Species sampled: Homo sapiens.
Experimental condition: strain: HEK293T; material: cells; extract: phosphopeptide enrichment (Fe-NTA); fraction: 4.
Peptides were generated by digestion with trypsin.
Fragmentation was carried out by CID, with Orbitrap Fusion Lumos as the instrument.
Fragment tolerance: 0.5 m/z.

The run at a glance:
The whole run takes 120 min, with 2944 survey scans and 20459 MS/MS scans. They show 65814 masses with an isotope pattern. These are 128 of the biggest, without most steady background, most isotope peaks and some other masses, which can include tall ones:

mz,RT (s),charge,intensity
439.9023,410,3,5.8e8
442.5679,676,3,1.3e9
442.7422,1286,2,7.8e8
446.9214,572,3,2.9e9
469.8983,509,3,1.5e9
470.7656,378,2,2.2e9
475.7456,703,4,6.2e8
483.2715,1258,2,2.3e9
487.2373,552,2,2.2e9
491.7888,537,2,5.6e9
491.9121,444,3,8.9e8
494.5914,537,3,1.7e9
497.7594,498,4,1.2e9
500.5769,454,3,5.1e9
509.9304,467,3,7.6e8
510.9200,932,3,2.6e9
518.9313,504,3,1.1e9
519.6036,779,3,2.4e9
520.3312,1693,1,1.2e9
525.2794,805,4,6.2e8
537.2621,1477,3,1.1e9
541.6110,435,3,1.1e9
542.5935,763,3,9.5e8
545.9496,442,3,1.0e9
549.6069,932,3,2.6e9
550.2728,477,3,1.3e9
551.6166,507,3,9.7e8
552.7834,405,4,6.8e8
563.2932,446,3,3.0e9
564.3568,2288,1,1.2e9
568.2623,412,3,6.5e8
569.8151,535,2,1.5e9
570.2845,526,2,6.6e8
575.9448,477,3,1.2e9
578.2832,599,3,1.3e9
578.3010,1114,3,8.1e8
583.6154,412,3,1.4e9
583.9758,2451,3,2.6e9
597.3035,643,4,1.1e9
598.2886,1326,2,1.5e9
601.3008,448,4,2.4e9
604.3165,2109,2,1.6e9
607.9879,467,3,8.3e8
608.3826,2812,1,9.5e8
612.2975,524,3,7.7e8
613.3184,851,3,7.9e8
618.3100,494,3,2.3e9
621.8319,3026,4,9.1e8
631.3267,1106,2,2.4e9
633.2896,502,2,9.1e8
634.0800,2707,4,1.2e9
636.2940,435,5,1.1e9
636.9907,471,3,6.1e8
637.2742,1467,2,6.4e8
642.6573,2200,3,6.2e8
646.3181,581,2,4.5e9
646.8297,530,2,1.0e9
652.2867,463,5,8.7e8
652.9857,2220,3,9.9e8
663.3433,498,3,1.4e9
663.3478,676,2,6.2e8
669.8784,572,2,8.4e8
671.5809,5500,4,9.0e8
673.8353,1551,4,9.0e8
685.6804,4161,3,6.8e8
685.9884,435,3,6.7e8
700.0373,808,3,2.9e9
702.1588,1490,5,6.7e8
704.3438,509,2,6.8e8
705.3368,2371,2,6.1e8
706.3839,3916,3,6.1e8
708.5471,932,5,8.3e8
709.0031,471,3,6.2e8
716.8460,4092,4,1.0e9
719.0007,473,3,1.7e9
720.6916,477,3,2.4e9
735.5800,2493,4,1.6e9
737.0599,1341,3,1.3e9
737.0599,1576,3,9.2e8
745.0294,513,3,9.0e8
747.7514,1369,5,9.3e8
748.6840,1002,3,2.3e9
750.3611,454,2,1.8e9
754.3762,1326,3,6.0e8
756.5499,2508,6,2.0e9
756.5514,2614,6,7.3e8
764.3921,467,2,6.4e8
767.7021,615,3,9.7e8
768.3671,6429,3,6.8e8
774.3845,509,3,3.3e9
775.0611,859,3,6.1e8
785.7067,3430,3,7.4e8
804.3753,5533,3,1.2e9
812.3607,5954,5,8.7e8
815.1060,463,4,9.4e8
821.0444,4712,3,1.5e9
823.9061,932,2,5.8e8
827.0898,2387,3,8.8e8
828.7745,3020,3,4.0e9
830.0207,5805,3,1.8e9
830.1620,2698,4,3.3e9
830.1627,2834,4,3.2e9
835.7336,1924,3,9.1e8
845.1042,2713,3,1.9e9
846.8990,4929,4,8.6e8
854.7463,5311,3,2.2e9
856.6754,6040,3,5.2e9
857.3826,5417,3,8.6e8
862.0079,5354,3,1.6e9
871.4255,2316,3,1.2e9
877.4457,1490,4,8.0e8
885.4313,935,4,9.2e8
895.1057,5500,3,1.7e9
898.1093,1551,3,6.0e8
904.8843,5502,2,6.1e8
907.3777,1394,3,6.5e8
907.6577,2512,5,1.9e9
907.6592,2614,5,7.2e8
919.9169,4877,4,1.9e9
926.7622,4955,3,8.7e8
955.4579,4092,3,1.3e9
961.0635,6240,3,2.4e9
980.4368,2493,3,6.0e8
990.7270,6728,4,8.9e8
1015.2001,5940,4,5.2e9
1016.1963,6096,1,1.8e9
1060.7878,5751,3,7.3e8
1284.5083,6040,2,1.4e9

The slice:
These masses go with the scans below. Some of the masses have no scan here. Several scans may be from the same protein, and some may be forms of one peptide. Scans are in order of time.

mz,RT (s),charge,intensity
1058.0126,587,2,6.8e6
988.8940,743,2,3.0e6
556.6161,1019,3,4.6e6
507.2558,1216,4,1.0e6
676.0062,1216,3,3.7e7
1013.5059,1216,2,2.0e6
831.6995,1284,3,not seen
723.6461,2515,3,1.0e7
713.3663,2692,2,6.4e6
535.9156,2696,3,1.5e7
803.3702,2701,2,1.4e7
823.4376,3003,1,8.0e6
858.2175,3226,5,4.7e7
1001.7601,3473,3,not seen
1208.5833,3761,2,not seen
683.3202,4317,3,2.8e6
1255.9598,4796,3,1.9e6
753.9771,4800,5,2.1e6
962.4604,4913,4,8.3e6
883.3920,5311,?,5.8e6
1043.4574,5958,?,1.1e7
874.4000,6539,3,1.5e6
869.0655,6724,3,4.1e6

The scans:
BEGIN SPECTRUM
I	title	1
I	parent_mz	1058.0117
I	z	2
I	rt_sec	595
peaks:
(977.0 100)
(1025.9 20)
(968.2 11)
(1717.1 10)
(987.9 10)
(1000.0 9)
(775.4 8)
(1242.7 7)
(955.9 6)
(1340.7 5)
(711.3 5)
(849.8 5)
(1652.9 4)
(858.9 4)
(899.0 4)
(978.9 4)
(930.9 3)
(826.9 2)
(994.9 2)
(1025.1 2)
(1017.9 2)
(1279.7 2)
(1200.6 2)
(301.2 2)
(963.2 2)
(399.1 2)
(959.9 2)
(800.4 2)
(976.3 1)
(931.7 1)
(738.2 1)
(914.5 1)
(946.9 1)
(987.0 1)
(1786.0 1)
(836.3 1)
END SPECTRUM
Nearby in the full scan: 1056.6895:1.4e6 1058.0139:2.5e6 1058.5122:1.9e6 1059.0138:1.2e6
Matched peaks:
y3	399.1
y7	836.3
y12	1340.7
y14++	899.0
b4	775.4
b9	1279.7
b13	1717.1
b13++	858.9
y12-H3PO4	1242.7
b14-H3PO4	1786.0
Ranking:
#1 (ac)-M(ox)EVK(tmt)PPPGRPQPDS(ph)GR: 0.90
Protein: Heterogeneous nuclear ribonucleoprotein A3 (HNRNPA3, P51991)

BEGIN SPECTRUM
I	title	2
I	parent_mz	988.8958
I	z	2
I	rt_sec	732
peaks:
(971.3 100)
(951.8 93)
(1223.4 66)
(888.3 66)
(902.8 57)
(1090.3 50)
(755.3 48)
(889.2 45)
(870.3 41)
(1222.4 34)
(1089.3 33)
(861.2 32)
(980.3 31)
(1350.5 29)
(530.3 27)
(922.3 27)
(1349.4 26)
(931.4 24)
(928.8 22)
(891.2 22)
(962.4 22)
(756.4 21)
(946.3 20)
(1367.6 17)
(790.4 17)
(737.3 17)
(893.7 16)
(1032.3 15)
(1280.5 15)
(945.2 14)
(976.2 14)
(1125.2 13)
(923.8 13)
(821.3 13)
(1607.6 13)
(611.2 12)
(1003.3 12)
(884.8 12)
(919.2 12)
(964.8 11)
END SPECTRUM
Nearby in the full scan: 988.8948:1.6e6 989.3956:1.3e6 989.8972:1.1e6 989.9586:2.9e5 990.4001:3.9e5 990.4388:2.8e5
Matched peaks:
y8	611.2
y10	755.3
y13	1032.3
y14	1089.3
y16	1349.4
b6	888.3
b7	945.2
b10	1222.4
y10-H2O	737.3
b4-H3PO4	530.3
b6-H3PO4	790.4
b6-H2O	870.3
parent-H2O++	980.3
y10 isotope	756.4
b6 isotope	889.2
Ranking:
#1 (tmt)-SSGS(ph)PYGGGYGSGGGSGGYG: 0.65
#2 (tmt)-SS(ph)GSPYGGGYGSGGGSGGYG: 0.10
Same sequence; the site is what is uncertain.
Protein: Heterogeneous nuclear ribonucleoprotein A3 (HNRNPA3, P51991), if the peptide is right

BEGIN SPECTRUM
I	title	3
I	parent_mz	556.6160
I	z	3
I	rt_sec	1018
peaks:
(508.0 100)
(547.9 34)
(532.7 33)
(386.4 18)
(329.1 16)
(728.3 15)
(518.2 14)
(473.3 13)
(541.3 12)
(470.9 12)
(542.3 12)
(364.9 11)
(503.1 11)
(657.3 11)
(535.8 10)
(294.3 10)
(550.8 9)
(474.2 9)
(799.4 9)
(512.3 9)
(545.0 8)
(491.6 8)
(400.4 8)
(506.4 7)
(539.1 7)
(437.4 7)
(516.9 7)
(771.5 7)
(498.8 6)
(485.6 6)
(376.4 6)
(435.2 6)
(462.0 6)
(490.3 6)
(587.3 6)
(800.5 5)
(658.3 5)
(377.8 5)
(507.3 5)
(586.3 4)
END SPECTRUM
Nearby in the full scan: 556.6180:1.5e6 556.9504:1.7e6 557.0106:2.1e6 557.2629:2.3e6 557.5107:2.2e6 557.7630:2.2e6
Matched peaks:
y1	376.4
y2	490.3
y3	587.3
y3++	294.3
y4++	377.8
y5++	435.2
y6++	470.9
y7++	506.4
b4	586.3
b5	657.3
b6	728.3
b6++	364.9
b7	799.4
b7++	400.4
y2-NH3	473.3
y5-H3PO4	771.5
y5-H3PO4++	386.4
b9-H2O++ or y8-H2O++	532.7
b9++ or b10-H3PO4++	541.3
parent-H2O+++	550.8
b5 isotope	658.3
b7 isotope	800.5
Ranking:
#1 (tmt)-DVAAAAADS(ph)PNK(tmt): 0.99
Protein: Asparagine synthetase domain-containing protein 1 (ASNSD1, Q9NWL6)

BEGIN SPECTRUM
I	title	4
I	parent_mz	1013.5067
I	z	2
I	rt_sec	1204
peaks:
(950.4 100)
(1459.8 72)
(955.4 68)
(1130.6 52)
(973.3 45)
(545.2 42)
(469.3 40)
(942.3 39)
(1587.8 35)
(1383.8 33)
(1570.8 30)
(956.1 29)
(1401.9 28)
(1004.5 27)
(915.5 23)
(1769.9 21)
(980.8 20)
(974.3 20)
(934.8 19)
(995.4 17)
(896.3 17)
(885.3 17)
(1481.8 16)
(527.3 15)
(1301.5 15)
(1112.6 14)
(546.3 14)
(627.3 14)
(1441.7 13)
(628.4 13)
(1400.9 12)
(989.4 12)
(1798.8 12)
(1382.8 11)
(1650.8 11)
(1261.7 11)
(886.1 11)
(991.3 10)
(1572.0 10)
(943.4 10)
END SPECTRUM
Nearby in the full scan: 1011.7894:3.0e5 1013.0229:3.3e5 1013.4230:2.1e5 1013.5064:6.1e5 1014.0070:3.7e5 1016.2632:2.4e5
Matched peaks:
y8	1130.6
y9	1261.7
y11	1459.8
b5	896.3
b12	1650.8
y8-H2O	1112.6
y11-H2O	1441.7
b2-H3PO4	469.3
parent-H2O++	1004.5
Ranking:
#1 (tmt)-RT(ph)PTMPQEEAAEK(tmt): 0.85
#2 (tmt)-RTPT(ph)MPQEEAAEK(tmt): 0.05
Same sequence; the site is what is uncertain.
Protein: a variant or close relative of Cyclin-dependent kinase 12 (CDK12, Q9NYV4)

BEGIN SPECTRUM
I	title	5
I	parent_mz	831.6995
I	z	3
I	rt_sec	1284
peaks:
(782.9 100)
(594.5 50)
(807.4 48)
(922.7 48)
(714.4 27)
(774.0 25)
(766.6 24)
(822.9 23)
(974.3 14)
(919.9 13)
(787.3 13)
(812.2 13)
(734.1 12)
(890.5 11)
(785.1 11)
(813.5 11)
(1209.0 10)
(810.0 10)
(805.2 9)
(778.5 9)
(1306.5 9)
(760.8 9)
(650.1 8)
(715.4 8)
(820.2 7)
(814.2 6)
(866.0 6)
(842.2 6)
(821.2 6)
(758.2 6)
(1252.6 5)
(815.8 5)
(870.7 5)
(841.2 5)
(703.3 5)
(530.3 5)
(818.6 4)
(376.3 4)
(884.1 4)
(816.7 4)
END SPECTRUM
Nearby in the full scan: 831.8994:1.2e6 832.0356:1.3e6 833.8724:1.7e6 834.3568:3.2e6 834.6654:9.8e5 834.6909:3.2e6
Matched peaks:
y1	376.3
y3	530.3
y5	714.4
y7	922.7
y14++	807.4
y16++	919.9
y20+++	774.0
b11	1306.5
b16++	890.5
y11-H2O++	650.1
y15-H3PO4++	842.2
y16-H3PO4++	870.7
y19-H3PO4+++	703.3
b16-H3PO4++	841.2
y10++ or y15+++	594.5
y5 isotope	715.4
Ranking:
#1 (ac)-MDHTEGS(ph)PAEEPPAHAPSPGK(tmt): 0.85
Protein: Recombining binding protein suppressor of hairless (RBPJ, Q06330)

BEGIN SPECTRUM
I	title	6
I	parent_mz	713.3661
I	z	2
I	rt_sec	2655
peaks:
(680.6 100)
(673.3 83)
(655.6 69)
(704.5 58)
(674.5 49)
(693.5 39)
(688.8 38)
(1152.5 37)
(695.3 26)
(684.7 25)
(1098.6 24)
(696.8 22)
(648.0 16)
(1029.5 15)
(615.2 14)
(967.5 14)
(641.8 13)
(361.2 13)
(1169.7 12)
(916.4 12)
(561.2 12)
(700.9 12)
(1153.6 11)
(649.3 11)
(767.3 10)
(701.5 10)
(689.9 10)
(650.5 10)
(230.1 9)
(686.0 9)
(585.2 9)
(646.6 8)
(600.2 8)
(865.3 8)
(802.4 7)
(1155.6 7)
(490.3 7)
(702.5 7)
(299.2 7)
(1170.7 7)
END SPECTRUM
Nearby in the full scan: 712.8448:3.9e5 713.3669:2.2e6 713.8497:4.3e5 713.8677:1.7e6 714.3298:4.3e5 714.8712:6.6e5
Matched peaks:
y3	361.2
y4	490.3
y5	561.2
y7	802.4
y8	916.4
y9	1029.5
b5	865.3
b8	1152.5
b5-H3PO4	767.3
b7-H3PO4	967.5
parent-H2O++	704.5
Ranking:
#1 (tmt)-S(ph)LNLQAESVR: 0.99
Protein: Tyrosine-protein phosphatase non-receptor type 13 (PTPN13, Q12923)

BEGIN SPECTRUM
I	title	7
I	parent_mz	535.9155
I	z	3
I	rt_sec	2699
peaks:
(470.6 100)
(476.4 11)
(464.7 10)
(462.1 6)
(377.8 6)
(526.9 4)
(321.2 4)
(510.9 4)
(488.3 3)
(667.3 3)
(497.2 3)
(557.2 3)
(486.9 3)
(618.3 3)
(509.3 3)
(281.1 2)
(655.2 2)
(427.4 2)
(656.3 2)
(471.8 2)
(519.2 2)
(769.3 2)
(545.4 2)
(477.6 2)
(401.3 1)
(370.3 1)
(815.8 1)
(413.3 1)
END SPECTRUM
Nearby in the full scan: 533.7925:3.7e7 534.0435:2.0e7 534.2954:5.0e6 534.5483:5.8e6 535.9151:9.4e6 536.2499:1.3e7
Matched peaks:
y4	488.3
y5	655.2
b5++	476.4
y5-H3PO4	557.2
b3-H3PO4++	321.2
b5-H3PO4++	427.4
b6-H3PO4++	510.9
b9-H3PO4++	667.3
Ranking:
#1 (tmt)-RWS(ph)IVS(ph)SPER: 0.85
#2 (tmt)-RWS(ph)IVSS(ph)PER: 0.10
Same sequence; the site is what is uncertain.
Protein: Tyrosine-protein phosphatase non-receptor type 13 (PTPN13, Q12923)

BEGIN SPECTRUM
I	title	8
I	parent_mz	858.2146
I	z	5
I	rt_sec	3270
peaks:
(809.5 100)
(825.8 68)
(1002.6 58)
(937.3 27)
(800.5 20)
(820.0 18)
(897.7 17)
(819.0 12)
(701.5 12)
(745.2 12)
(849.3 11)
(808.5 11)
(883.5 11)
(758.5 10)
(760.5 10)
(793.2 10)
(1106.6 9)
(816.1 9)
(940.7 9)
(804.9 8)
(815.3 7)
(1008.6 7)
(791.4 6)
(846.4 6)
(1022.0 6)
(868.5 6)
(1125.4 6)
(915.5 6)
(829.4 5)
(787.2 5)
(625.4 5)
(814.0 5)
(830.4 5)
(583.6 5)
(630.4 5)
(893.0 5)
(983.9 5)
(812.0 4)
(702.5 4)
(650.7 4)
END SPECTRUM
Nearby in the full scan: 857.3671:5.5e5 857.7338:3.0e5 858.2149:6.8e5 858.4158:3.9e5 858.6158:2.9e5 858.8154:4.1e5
Matched peaks:
b4	630.4
b5	701.5
b6	758.5
b5 isotope	702.5
Ranking:
#1 (tmt)-VSTLAGPSSDDENEEES(ph)K(tmt)PEK(tmt)EDEPQEDAK(tmt) isolated at M+1: 0.10
#2 (tmt)-VSTLAGPS(ph)SDDENEEESK(tmt)PEK(tmt)EDEPQEDAK(tmt) isolated at M+1: 0.10
#3 (tmt)-VSTLAGPSS(ph)DDENEEESK(tmt)PEK(tmt)EDEPQEDAK(tmt) isolated at M+1: 0.10
Same sequence; the site is what is uncertain.
Protein: E3 ubiquitin-protein ligase HECTD1 (HECTD1, Q9ULT8), if the peptide is right

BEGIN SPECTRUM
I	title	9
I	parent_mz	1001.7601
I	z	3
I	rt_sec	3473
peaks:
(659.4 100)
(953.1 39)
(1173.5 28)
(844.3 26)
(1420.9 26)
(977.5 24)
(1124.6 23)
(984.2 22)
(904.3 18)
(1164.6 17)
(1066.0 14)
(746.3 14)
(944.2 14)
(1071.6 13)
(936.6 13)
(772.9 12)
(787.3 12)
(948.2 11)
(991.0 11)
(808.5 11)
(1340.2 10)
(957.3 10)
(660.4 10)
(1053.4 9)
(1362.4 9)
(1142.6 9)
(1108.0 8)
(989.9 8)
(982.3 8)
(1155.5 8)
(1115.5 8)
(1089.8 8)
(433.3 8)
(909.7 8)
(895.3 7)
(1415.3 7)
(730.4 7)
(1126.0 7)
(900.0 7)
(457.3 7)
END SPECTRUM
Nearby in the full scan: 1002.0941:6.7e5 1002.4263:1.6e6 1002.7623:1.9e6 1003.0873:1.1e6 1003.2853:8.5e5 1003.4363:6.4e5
Matched peaks: nothing assigned
Ranking: not identified

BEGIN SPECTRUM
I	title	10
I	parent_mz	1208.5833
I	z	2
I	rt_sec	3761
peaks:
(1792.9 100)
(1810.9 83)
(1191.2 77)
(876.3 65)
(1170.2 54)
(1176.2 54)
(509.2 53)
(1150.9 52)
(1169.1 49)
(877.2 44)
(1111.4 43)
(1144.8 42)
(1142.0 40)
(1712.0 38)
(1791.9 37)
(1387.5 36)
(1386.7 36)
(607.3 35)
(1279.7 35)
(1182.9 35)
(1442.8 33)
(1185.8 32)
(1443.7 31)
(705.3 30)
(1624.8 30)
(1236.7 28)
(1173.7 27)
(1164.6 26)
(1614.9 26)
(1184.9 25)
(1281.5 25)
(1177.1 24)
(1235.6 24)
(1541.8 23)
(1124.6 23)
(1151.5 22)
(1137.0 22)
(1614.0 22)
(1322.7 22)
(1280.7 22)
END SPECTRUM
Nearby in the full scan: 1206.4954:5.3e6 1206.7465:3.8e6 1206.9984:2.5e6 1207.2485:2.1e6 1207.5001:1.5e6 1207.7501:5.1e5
Matched peaks:
y5	607.3
y13	1443.7
y16	1712.0
b5	705.3
b7	876.3
b10	1235.6
b11	1322.7
y5-H3PO4	509.2
y11-NH3	1164.6
y14-H3PO4	1442.8
y16-H3PO4	1614.0
b16-H2O	1791.9
b7 isotope	877.2
y16-H3PO4 isotope	1614.9
Ranking:
#1 (tmt)-TSASEGNPYVSSTLSVPAS(ph)PR: 0.85
Protein: Pleckstrin homology-like domain family B member 2 (PHLDB2, Q86SQ0)

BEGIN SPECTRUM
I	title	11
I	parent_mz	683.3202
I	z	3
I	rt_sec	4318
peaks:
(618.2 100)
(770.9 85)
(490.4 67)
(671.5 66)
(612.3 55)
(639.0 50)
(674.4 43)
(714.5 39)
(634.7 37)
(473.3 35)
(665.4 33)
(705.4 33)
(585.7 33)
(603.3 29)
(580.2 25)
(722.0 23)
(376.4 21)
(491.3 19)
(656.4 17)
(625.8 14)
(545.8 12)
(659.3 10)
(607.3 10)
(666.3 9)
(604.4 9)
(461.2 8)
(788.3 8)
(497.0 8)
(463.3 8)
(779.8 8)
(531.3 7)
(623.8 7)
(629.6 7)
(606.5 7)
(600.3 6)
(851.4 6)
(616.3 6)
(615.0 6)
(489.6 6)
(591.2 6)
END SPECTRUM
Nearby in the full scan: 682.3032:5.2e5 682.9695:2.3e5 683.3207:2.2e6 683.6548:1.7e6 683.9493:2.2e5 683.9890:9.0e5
Matched peaks:
y1	376.4
y2	490.4
y3	603.3
b8++	545.8
b9++	629.6
b12++	779.8
y9-H3PO4++	606.5
b7-H3PO4++	461.2
b8-H3PO4++	497.0
b9-H3PO4++	580.2
b10-H3PO4++	623.8
b11-H3PO4++	674.4
b11-H2O++	714.5
b12-H2O++	770.9
y2 isotope	491.3
y3 isotope	604.4
Ranking:
#1 (tmt)-AIS(ph)TGS(ph)LAS(ph)STLNK(tmt): 0.30
#2 (tmt)-AIS(ph)TGS(ph)LASS(ph)TLNK(tmt): 0.10
#3 (tmt)-AIST(ph)GS(ph)LAS(ph)STLNK(tmt): 0.10
#4 (tmt)-AIS(ph)T(ph)GSLAS(ph)STLNK(tmt): 0.05
Same sequence; the site is what is uncertain.
Protein: Tyrosine-protein phosphatase non-receptor type 13 (PTPN13, Q12923), if the peptide is right

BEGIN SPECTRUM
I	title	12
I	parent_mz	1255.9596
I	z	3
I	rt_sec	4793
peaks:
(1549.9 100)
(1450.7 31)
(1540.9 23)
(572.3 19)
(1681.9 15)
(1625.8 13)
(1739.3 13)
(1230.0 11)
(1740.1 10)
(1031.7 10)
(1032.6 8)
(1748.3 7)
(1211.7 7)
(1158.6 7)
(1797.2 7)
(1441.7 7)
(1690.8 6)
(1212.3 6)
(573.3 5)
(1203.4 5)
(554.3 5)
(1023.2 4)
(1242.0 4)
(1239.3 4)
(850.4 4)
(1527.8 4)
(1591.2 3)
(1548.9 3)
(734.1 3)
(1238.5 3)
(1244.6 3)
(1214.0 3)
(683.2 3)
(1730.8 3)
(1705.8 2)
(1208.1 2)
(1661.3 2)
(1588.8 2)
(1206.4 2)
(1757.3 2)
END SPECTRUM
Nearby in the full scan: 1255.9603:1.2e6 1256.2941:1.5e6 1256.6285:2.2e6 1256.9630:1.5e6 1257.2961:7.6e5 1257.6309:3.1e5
Matched peaks:
y19++	1031.7
y24++	1238.5
y30++	1548.9
b32++	1739.3
y24-NH3++	1230.0
b4-H3PO4	572.3
b6-H2O	850.4
b4-H3PO4 isotope	573.3
Ranking:
#1 (tmt)-TAST(ph)PTPPQTGGGLEPQANGETPQVAVIVRPDDR: 0.30
#2 (tmt)-TASTPT(ph)PPQTGGGLEPQANGETPQVAVIVRPDDR: 0.15
#3 (tmt)-TAS(ph)TPTPPQTGGGLEPQANGETPQVAVIVRPDDR: 0.10
Same sequence; the site is what is uncertain.
Protein: Eukaryotic translation initiation factor 4 gamma 1 (EIF4G1, Q04637), if the peptide is right

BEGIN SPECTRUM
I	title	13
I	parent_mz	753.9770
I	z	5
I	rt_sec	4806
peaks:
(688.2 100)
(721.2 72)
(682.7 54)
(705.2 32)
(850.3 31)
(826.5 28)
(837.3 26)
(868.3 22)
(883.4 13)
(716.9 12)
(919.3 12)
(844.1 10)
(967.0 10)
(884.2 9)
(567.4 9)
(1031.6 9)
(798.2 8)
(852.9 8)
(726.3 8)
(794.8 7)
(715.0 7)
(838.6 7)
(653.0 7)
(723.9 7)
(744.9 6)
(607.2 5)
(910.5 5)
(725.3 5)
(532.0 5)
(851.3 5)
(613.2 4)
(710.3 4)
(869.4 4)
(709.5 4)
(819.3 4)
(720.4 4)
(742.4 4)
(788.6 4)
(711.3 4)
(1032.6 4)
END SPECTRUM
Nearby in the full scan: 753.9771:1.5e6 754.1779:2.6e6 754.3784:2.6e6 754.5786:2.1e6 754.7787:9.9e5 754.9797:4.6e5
Matched peaks:
y14++	798.2
y15++	826.5
y16++	883.4
y17++	919.3
y19++	1031.6
y19+++	688.2
y28+++	967.0
b6	868.3
b6-H2O	850.3
b6-H2O isotope	851.3
b6 isotope	869.4
Ranking:
#1 (tmt)-TAST(ph)PTPPQTGGGLEPQANGETPQVAVIVRPDDR: 0.35
#2 (tmt)-TAS(ph)TPTPPQTGGGLEPQANGETPQVAVIVRPDDR: 0.15
Same sequence; the site is what is uncertain.
Protein: Eukaryotic translation initiation factor 4 gamma 1 (EIF4G1, Q04637), if the peptide is right

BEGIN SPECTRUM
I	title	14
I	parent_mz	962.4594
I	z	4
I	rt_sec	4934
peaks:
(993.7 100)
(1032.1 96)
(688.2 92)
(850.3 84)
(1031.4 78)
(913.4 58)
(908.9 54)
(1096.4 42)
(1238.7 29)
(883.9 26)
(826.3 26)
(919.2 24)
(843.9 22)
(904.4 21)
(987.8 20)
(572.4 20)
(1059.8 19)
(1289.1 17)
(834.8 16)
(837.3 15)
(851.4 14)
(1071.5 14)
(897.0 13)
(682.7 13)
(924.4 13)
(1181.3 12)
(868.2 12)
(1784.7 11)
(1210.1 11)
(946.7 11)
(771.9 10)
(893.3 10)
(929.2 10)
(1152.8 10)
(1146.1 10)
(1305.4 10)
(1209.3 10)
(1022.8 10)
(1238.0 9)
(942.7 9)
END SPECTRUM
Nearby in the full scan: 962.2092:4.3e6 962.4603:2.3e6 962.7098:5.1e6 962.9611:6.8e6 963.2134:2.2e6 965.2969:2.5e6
Matched peaks:
y19++	1032.1
y20++	1096.4
y23++	1210.1
y24++	1238.7
y25++	1289.1
b13++	771.9
b15	1784.7
b6-H3PO4	850.3
y24+++ or y15++	826.3
b6-H3PO4 isotope	851.4
Ranking:
#1 (tmt)-TAS(ph)T(ph)PTPPQTGGGLEPQAN(deam)GETPQVAVIVRPDDR: 0.30
#2 (tmt)-TAST(ph)PT(ph)PPQTGGGLEPQANGETPQVAVIVRPDDR isolated at M+1: 0.20
#3 (tmt)-TAS(ph)TPT(ph)PPQTGGGLEPQANGETPQVAVIVRPDDR isolated at M+1: 0.10
#4 (tmt)-TAST(ph)PTPPQT(ph)GGGLEPQANGETPQVAVIVRPDDR isolated at M+1: 0.10
Protein: Eukaryotic translation initiation factor 4 gamma 1 (EIF4G1, Q04637), if the peptide is right

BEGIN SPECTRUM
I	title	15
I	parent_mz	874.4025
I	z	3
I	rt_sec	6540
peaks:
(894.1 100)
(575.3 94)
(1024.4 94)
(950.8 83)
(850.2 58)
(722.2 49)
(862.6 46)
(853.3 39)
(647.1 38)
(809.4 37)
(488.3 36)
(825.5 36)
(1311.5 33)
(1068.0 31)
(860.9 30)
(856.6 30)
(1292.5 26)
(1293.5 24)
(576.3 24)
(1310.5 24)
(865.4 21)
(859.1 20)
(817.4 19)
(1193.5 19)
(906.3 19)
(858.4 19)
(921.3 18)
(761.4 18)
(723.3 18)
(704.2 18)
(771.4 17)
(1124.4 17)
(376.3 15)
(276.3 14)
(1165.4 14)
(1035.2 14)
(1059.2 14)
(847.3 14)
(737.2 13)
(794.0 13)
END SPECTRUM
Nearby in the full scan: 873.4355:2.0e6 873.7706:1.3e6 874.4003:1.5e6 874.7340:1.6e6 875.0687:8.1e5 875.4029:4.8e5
Matched peaks:
y2	276.3
y4	488.3
y5	575.3
y6	722.2
y8	906.3
y11	1311.5
b4++	376.3
b7	1124.4
b9	1310.5
b11++	794.0
b12++	858.4
b13++	894.1
b14++	950.8
b15++	1024.4
y6-H2O	704.2
y7-H2O	817.4
b8-H2O	1193.5
b9-H2O	1292.5
b12-H3PO4++	809.4
y5 isotope	576.3
y6 isotope	723.3
Ranking:
#1 (tmt)-LQLS(ph)DEESVFEEALM(ox)SPDTR: 0.85
Protein: Pleckstrin homology-like domain family B member 2 (PHLDB2, Q86SQ0)

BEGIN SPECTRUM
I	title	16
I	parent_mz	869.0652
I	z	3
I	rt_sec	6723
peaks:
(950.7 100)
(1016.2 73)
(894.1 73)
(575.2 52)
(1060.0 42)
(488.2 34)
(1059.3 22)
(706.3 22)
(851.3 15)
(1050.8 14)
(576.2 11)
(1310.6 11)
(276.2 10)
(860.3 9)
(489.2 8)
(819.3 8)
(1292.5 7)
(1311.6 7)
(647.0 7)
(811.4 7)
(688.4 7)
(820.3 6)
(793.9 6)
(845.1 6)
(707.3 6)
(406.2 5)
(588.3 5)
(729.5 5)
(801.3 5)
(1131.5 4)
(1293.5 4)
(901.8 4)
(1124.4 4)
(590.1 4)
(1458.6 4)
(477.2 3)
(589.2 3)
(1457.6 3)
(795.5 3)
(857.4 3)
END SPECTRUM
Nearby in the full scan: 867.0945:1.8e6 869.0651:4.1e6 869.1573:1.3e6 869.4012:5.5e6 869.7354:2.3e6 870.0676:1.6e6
Relative to scan 15, the neutral mass is about 16.01 Da lighter. Recurring here: scan 15's b7, b9, b11++, b13++, b14++, y2, y4 and y5. Shifted by that mass, divided by the ion's charge: scan 15's b15++ to 1016.2, y6 to 706.3.
Matched peaks:
y2	276.2
y4	488.2
y5	575.2
y6	706.3
y7	819.3
b7	1124.4
b9	1310.6
b10	1457.6
b10++	729.5
b11++	793.9
b13++	894.1
b14++	950.7
b15++	1016.2
y6-H2O	688.4
y7-H2O	801.3
y10-NH3	1131.5
b9-H2O	1292.5
b13-H3PO4++	845.1
b16-H2O++ or b16-NH3++	1050.8
y4 isotope	489.2
y5 isotope	576.2
y6 isotope	707.3
b9 isotope	1311.6
b10 isotope	1458.6
Ranking:
#1 (tmt)-LQLS(ph)DEESVFEEALMSPDTR: 0.75
#2 (tmt)-LQLSDEES(ph)VFEEALMSPDTR: 0.10
Same sequence; the site is what is uncertain.
Protein: Pleckstrin homology-like domain family B member 2 (PHLDB2, Q86SQ0)

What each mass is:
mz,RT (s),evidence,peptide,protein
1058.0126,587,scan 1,(ac)-M(ox)EVK(tmt)PPPGRPQPDS(ph)GR,HNRNPA3
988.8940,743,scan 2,(tmt)-SSGS(ph)PYGGGYGSGGGSGGYG (uncertain),"HNRNPA3, if the peptide is right"
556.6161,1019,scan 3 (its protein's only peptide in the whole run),(tmt)-DVAAAAADS(ph)PNK(tmt),ASNSD1 (rests on one peptide)
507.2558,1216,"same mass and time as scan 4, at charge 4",(tmt)-RT(ph)PTMPQEEAAEK(tmt) (site uncertain),a variant or close relative of CDK12
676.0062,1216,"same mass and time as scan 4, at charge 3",(tmt)-RT(ph)PTMPQEEAAEK(tmt) (site uncertain),a variant or close relative of CDK12
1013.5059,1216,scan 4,(tmt)-RT(ph)PTMPQEEAAEK(tmt) (site uncertain),a variant or close relative of CDK12
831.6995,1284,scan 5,(ac)-MDHTEGS(ph)PAEEPPAHAPSPGK(tmt),RBPJ
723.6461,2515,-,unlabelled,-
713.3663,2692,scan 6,(tmt)-S(ph)LNLQAESVR,PTPN13
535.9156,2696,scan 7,(tmt)-RWS(ph)IVS(ph)SPER (site uncertain),PTPN13
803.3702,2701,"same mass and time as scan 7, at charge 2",(tmt)-RWS(ph)IVS(ph)SPER (site uncertain),PTPN13
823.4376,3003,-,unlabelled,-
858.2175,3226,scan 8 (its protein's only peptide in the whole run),(tmt)-VSTLAGPSSDDENEEES(ph)K(tmt)PEK(tmt)EDEPQEDAK(tmt) isolated at M+1 (only a guess),"HECTD1, if the peptide is right (rests on one peptide)"
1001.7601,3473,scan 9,unlabelled,-
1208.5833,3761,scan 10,(tmt)-TSASEGNPYVSSTLSVPAS(ph)PR,PHLDB2
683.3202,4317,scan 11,(tmt)-AIS(ph)TGS(ph)LAS(ph)STLNK(tmt) (only a guess),"PTPN13, if the peptide is right"
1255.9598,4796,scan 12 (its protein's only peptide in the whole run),(tmt)-TAST(ph)PTPPQTGGGLEPQANGETPQVAVIVRPDDR (only a guess),"EIF4G1, if the peptide is right (rests on one peptide)"
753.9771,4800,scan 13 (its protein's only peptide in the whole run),(tmt)-TAST(ph)PTPPQTGGGLEPQANGETPQVAVIVRPDDR (only a guess),"EIF4G1, if the peptide is right (rests on one peptide)"
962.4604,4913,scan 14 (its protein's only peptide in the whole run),(tmt)-TAS(ph)T(ph)PTPPQTGGGLEPQAN(deam)GETPQVAVIVRPDDR (only a guess),"EIF4G1, if the peptide is right (rests on one peptide)"
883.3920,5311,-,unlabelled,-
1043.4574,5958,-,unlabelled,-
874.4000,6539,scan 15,(tmt)-LQLS(ph)DEESVFEEALM(ox)SPDTR,PHLDB2
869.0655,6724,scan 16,(tmt)-LQLS(ph)DEESVFEEALMSPDTR (site uncertain),PHLDB2

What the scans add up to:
- Scans 6 and 7: 2 peptides of Tyrosine-protein phosphatase non-receptor type 13 (PTPN13, Q12923). These scans cover residues 890-899 and 1080-1089 of its 2485 residues. Scan 11 may belong here too.
- Scans 10, 15 and 16: 2 peptides of Pleckstrin homology-like domain family B member 2 (PHLDB2, Q86SQ0). These scans cover residues 316-336 and 486-505 of its 1253 residues.